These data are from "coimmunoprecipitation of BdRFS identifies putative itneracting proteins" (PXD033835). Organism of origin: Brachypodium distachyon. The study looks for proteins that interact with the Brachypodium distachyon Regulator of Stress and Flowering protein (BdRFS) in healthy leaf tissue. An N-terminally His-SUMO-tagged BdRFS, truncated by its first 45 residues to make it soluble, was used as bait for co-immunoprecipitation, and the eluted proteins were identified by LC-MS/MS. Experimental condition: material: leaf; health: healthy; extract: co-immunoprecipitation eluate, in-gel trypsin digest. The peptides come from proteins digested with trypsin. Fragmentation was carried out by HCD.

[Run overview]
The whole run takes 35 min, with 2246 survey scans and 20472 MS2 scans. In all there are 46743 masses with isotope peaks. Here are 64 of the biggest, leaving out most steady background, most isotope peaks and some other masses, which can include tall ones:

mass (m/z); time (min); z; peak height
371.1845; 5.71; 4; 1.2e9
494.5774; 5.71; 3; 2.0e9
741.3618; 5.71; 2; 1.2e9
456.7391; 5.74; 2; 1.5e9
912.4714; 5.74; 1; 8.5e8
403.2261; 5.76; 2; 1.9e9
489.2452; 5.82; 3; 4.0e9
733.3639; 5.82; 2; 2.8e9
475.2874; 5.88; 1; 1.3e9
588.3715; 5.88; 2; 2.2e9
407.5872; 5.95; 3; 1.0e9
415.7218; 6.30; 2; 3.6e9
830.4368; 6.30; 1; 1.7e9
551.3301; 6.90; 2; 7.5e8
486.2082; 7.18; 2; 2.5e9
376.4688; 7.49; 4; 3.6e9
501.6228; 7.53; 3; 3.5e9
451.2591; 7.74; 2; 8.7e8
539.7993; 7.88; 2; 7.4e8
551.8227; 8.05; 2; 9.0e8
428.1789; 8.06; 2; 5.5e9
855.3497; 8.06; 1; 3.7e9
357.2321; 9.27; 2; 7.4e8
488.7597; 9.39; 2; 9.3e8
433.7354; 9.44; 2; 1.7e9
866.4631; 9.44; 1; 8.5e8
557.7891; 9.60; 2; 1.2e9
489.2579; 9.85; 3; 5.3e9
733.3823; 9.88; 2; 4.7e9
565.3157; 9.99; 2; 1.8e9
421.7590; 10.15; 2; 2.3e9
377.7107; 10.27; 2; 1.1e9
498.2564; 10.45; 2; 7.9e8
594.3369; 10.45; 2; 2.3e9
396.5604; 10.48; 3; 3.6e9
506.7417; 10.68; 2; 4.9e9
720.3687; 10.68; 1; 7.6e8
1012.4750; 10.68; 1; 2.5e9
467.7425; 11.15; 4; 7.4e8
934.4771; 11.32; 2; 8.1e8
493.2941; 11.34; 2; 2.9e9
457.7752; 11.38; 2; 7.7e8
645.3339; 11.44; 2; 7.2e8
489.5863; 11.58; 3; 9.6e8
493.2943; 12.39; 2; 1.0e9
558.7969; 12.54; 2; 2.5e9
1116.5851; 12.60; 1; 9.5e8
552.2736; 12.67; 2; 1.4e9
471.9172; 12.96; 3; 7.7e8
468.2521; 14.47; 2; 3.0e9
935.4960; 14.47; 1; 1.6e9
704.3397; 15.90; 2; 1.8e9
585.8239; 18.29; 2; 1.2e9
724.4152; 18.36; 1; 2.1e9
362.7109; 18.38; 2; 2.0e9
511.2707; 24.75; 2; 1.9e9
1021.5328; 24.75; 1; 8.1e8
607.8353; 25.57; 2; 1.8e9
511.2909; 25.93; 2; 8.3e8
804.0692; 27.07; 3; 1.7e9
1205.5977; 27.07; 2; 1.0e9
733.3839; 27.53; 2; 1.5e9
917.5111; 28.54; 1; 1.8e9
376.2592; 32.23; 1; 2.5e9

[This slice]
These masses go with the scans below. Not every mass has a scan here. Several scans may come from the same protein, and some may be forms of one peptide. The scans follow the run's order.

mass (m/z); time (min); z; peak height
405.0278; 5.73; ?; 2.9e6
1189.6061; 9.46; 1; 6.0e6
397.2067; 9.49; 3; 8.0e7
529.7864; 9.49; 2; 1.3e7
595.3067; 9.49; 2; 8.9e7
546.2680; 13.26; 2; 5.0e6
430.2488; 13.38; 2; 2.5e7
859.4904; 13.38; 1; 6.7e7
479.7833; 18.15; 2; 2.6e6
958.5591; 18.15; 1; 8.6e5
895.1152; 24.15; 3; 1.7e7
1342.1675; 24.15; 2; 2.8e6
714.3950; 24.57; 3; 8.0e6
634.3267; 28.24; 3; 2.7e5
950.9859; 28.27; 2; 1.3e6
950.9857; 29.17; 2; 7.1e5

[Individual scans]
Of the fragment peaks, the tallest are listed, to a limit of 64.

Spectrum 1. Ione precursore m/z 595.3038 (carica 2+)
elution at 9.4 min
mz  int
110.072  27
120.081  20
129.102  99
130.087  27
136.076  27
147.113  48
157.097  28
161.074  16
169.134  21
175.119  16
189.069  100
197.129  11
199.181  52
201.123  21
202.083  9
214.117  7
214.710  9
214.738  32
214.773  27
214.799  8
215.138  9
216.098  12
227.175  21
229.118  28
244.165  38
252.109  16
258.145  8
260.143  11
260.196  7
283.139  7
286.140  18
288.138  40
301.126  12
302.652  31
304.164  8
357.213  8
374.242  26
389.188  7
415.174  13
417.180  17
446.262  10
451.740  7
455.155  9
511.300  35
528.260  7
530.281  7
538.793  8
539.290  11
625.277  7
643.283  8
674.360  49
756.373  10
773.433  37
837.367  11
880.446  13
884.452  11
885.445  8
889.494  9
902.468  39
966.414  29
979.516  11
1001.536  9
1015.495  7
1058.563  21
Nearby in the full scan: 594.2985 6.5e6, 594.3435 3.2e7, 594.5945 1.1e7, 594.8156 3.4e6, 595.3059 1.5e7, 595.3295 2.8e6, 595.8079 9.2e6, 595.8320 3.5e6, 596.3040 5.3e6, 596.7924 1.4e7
Fragment assignments: 147.113 y1, 260.196 y2, 374.242 y3, 511.300 y4, 674.360 y5, 773.433 y6, 902.468 y7, 451.740 y7²⁺, 1001.536 y8, 1058.563 y9, 189.069 b2, 288.138 b3, 417.180 b4, 129.102 y1-H2O, 130.087 y1-NH3, 357.213 y3-NH3, 884.452 y7-H2O, 885.445 y7-NH3, 161.074 a2, 260.143 a3, 389.188 a4, 157.097 internal-GV, 201.123 internal-VE-CO, 229.118 internal-VE, 252.109 internal-HN, 286.140 internal-GVE, 415.174 internal-YHN, 528.260 internal-YHNL, 110.072 imm H, 136.076 imm Y
Peptide call: MGVEVYHNLK - near certain
From: phosphopyruvate hydratase (LOC100837902, I1I3D1)

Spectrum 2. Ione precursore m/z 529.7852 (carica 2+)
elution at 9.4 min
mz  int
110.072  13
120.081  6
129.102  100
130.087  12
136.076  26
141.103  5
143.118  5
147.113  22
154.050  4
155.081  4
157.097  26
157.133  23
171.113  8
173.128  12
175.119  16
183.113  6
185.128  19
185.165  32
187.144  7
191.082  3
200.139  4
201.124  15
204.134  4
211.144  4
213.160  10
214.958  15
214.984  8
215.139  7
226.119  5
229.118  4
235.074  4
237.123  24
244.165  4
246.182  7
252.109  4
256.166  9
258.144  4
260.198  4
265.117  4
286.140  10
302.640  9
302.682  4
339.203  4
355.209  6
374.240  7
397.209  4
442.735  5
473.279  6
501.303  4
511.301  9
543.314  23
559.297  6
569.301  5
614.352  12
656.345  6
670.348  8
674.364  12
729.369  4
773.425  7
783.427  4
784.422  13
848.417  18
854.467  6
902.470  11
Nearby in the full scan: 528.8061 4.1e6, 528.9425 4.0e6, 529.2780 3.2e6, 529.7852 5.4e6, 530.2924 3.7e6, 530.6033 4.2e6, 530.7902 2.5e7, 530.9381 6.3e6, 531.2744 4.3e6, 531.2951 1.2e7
Relative to scan 1, the neutral mass is about 131.04 Da lighter. The two peak together, so the shorter may have broken off the longer in the ion source. The peaks in common include that scan's y1, y2, y3, y4, y5, y6 and y7. Moved by the same mass: scan 1's b3 to 157.097 (b2 here), b4 to 286.140 (b3 here).
Fragment assignments: 147.113 y1, 260.198 y2, 374.240 y3, 511.301 y4, 674.364 y5, 773.425 y6, 902.470 y7, 157.097 b2, 286.140 b3, 130.087 y1-NH3, 442.735 y7-H2O²⁺, 129.102 a2, 258.144 a3, 110.072 imm H, 136.076 imm Y
Peptide call: GVEVYHNLK - near certain
From: phosphopyruvate hydratase (LOC100837902, I1I3D1)

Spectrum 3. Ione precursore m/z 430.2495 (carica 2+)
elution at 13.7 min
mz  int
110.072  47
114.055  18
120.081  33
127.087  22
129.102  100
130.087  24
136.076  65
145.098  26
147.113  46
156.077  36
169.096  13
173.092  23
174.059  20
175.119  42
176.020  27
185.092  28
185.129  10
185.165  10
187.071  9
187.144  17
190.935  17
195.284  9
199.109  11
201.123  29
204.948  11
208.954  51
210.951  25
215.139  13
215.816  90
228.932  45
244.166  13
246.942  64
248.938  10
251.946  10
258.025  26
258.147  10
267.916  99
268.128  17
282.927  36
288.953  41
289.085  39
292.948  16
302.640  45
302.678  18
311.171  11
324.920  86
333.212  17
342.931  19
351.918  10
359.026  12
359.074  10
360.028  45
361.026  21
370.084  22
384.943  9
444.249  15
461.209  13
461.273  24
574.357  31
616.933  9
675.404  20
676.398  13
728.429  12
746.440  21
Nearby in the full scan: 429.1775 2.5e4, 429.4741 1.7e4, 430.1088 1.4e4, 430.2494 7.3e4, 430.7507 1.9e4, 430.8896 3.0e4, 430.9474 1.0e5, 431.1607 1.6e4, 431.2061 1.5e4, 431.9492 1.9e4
Fragment assignments: 147.113 y1, 333.212 y3, 461.273 y4, 574.357 y5, 675.404 y6, 746.440 y7, 114.055 b1, 185.092 b2, 129.102 y1-H2O, 130.087 y1-NH3, 444.249 y4-NH3, 728.429 y7-H2O, 268.128 b3-H2O, 258.147 a3
Peptide call: (ac)-AATIQSVK - near certain
From: phosphopyruvate hydratase (LOC100837902, I1I3D1)

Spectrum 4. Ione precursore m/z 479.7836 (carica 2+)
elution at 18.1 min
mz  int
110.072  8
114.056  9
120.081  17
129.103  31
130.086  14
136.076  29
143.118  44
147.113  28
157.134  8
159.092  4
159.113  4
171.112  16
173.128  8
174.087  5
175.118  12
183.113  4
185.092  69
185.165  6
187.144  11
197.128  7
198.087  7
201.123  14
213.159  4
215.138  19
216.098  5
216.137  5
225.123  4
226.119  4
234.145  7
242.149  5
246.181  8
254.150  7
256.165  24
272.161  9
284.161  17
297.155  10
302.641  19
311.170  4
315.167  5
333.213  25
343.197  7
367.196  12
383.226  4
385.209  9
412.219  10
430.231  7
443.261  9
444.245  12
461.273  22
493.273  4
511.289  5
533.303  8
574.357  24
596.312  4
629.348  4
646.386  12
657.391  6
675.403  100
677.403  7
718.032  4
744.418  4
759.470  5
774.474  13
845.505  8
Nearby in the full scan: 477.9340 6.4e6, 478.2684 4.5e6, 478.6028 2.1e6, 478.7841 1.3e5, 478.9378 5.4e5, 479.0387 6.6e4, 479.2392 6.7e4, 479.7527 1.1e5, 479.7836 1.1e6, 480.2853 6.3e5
Fragment assignments: 147.113 y1, 246.181 y2, 333.213 y3, 461.273 y4, 574.357 y5, 675.403 y6, 774.474 y7, 845.505 y8, 114.056 b1, 185.092 b2, 284.161 b3, 385.209 b4, 129.103 y1-H2O, 130.086 y1-NH3, 443.261 y4-H2O, 444.245 y4-NH3, 657.391 y6-H2O, 367.196 b4-H2O, 256.165 a3, 143.118 internal-AV-CO, 171.112 internal-AV, 173.128 internal-VT-CO, 183.113 internal-VT-H2O, 187.144 internal-TI-CO, 197.128 internal-TI-H2O, 198.087 internal-QS-H2O, 201.123 internal-VT, 215.138 internal-TI, 216.098 internal-QS, 242.149 internal-IQ, 254.150 internal-AVT-H2O, 272.161 internal-AVT, 297.155 internal-QSV-H2O, 315.167 internal-QSV, 343.197 internal-TIQ, 430.231 internal-TIQS
Peptide call: (ac)-AAVTIQSVK - near certain
From: a variant or close relative of phosphopyruvate hydratase (LOC100837902, I1I3D1)

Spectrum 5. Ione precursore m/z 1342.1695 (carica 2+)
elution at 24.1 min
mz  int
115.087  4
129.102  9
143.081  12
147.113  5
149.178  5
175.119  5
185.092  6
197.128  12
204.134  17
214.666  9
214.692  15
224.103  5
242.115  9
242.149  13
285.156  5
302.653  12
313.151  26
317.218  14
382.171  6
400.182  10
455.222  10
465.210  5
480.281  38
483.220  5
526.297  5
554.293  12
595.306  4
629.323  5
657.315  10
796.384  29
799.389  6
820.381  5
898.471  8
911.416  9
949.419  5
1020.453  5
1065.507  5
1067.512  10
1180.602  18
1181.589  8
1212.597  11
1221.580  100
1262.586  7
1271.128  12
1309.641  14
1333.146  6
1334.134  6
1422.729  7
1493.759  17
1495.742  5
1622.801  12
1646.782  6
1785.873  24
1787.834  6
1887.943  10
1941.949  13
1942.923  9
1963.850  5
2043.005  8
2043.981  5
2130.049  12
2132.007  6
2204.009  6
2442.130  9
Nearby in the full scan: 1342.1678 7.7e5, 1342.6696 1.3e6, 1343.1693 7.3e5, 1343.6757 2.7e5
Fragment assignments: 147.113 y1, 204.134 y2, 317.218 y3, 480.281 y4, 595.306 y5, 796.384 y8, 911.416 y9, 1067.512 y10, 1180.602 y11, 1309.641 y12, 1422.729 y13, 1493.759 y14, 1622.801 y15, 1785.873 y16, 1941.949 y18, 2043.005 y19, 2130.049 y20, 1065.507 y20²⁺, 1221.580 y24²⁺, 1271.128 y25²⁺, 143.081 b2, 242.149 b3, 554.293 b7, 799.389 b10, 898.471 b11, 1887.943 b19, 129.102 y1-H2O, 1212.597 y24-H2O²⁺, 115.087 a2, 526.297 a7, 1333.146 parent-H2O²⁺, 185.092 internal-PS, 197.128 internal-VP, 224.103 internal-PSG-H2O, 242.115 internal-PSG, 313.151 internal-PSGA, 400.182 internal-PSGAS
Peptide call: AAVPSGASTGVYEALELRDGGSDYLGK - near certain
From: phosphopyruvate hydratase (LOC100837902, I1I3D1)

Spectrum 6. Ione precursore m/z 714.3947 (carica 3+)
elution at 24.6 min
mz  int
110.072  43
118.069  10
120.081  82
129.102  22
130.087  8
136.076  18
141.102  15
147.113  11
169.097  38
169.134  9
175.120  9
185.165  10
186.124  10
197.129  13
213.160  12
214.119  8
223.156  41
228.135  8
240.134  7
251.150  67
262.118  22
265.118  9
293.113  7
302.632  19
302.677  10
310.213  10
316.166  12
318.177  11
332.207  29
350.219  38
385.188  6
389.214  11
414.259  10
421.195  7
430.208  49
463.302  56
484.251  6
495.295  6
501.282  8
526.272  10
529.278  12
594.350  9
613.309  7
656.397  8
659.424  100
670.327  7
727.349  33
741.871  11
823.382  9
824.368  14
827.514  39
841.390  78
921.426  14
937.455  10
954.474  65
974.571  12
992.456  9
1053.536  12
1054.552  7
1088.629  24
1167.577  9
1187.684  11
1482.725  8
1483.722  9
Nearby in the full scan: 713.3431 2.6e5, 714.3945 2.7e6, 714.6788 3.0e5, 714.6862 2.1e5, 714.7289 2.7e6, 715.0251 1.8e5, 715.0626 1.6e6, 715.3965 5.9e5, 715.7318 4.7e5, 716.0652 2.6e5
Fragment assignments: 147.113 y1, 318.177 y3, 389.214 y4, 526.272 y5, 613.309 y6, 670.327 y7, 727.349 y8, 841.390 y9, 421.195 y9²⁺, 954.474 y10, 1053.536 y11, 1167.577 y12, 1482.725 y15, 741.871 y15²⁺, 251.150 b2, 350.219 b3, 463.302 b4, 659.424 b6, 827.514 b8, 414.259 b8²⁺, 974.571 b9, 1088.629 b10, 1187.684 b11, 594.350 b11²⁺, 129.102 y1-H2O, 130.087 y1-NH3, 823.382 y9-H2O, 824.368 y9-NH3, 937.455 y10-NH3, 332.207 b3-H2O, 223.156 a2, 141.102 internal-PA-CO, 169.097 internal-PA, 169.134 internal-PV-CO, 185.165 internal-LV-CO, 186.124 internal-NV-CO, 197.129 internal-PV, 213.160 internal-LV, 214.119 internal-NV, 228.135 internal-IN, 262.118 internal-FN, 310.213 internal-VLP, 316.166 internal-PAF, 430.208 internal-PAFN, 529.278 internal-PAFNV, 110.072 imm H, 120.081 imm F, 1483.722 y15 13C
Peptide call: HLVLPVPAFNVINGGSHAGNK - near certain
From: phosphopyruvate hydratase (LOC100837902, I1I3D1)

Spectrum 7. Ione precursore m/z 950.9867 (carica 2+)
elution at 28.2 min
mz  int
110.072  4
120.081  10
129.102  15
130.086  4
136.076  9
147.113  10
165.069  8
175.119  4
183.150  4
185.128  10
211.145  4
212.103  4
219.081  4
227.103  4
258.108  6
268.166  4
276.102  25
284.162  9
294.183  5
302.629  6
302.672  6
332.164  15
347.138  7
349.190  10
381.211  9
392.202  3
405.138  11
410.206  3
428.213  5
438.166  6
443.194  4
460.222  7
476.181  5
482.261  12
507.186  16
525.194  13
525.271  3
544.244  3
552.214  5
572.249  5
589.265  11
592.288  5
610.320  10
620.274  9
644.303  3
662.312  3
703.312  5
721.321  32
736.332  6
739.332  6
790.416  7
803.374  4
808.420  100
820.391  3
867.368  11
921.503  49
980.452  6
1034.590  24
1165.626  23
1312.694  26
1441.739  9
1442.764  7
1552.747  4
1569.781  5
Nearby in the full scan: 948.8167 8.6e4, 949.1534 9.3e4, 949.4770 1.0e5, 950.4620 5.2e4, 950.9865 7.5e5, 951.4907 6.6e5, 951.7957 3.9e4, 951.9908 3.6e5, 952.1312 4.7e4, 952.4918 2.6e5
Fragment assignments: 147.113 y1, 294.183 y2, 381.211 y3, 482.261 y4, 610.320 y6, 808.420 y8, 921.503 y9, 1034.590 y10, 1165.626 y11, 1312.694 y12, 1441.739 y13, 185.128 b2, 332.164 b3, 460.222 b4, 589.265 b5, 736.332 b6, 867.368 b7, 980.452 b8, 129.102 y1-H2O, 130.086 y1-NH3, 790.416 y8-H2O, 268.166 b3-CH4SO, 443.194 b4-NH3, 803.374 b7-CH4SO, 183.150 internal-LP-CO, 211.145 internal-LP, 219.081 internal-AM(ox), 258.108 internal-QE, 276.102 internal-M(ox)Q, 347.138 internal-AM(ox)Q, 392.202 internal-FMI, 428.213 internal-PTGAT, 476.181 internal-AM(ox)QE, 552.214 internal-M(ox)QEF, 120.081 imm F
Peptide call: LAM(ox)QEFMILPTGATSFK - near certain
From: phosphopyruvate hydratase (LOC100837902, I1I3D1)

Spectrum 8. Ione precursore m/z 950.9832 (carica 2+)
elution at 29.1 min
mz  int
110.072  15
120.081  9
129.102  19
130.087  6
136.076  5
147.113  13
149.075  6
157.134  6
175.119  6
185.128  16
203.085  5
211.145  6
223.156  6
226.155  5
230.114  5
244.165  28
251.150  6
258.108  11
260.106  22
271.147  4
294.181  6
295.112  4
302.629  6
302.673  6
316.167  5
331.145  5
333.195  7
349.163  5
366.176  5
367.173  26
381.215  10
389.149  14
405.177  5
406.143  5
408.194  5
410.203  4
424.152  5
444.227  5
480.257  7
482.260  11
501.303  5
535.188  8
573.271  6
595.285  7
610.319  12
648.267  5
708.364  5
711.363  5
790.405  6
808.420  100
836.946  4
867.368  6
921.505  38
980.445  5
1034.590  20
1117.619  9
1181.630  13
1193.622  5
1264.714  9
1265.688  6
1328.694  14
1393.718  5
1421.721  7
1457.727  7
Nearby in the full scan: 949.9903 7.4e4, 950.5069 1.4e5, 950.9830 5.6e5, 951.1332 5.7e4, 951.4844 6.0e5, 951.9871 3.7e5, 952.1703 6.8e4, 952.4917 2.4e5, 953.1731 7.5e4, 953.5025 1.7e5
The same precursor as scan 7. A modification may sit on another residue here, which would move the fragments between the two sites. Recurring here: that scan's y1, y2, y3, y4, y6, y8, y9 and y10.
Fragment assignments: 147.113 y1, 294.181 y2, 381.215 y3, 482.260 y4, 610.319 y6, 711.363 y7, 808.420 y8, 921.505 y9, 1034.590 y10, 1181.630 y11, 1328.694 y12, 1457.727 y13, 185.128 b2, 316.167 b3, 444.227 b4, 573.271 b5, 867.368 b7, 980.445 b8, 129.102 y1-H2O, 130.087 y1-NH3, 790.405 y8-H2O, 1117.619 y11-CH4SO, 157.134 a2, 203.085 internal-AM, 211.145 internal-LP, 230.114 internal-TGA, 258.108 internal-QE, 260.106 internal-MQ, 295.112 internal-FM(ox), 331.145 internal-AMQ, 389.149 internal-MQE, 405.177 internal-QEF, 406.143 internal-EFM(ox)-H2O, 408.194 internal-FM(ox)I, 424.152 internal-EFM(ox), 120.081 imm F
Peptide call: LAMQEFM(ox)ILPTGATSFK - near certain
From: phosphopyruvate hydratase (LOC100837902, I1I3D1)

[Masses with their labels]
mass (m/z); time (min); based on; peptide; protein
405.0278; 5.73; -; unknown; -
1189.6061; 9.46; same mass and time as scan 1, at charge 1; MGVEVYHNLK; phosphopyruvate hydratase (I1I3D1)
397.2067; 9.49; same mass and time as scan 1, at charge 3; MGVEVYHNLK; phosphopyruvate hydratase (I1I3D1)
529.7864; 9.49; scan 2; GVEVYHNLK; phosphopyruvate hydratase (I1I3D1)
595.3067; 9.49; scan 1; MGVEVYHNLK; phosphopyruvate hydratase (I1I3D1)
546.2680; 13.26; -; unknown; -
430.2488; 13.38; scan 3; (ac)-AATIQSVK; phosphopyruvate hydratase (I1I3D1)
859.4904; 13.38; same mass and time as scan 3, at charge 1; (ac)-AATIQSVK; phosphopyruvate hydratase (I1I3D1)
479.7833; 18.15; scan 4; (ac)-AAVTIQSVK; a variant or close relative of phosphopyruvate hydratase (I1I3D1)
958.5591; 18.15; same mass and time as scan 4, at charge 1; (ac)-AAVTIQSVK; a variant or close relative of phosphopyruvate hydratase (I1I3D1)
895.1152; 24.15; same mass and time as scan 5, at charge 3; AAVPSGASTGVYEALELRDGGSDYLGK; phosphopyruvate hydratase (I1I3D1)
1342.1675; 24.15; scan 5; AAVPSGASTGVYEALELRDGGSDYLGK; phosphopyruvate hydratase (I1I3D1)
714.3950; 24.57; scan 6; HLVLPVPAFNVINGGSHAGNK; phosphopyruvate hydratase (I1I3D1)
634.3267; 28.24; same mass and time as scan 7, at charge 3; LAM(ox)QEFMILPTGATSFK; phosphopyruvate hydratase (I1I3D1)
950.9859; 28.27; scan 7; LAM(ox)QEFMILPTGATSFK; phosphopyruvate hydratase (I1I3D1)
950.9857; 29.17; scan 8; LAMQEFM(ox)ILPTGATSFK; phosphopyruvate hydratase (I1I3D1)

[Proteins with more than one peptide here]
- Scans 1, 2, 3, 4, 5, 6, 7 and 8: 7 peptides of phosphopyruvate hydratase (LOC100837902, I1I3D1) or of its close relatives.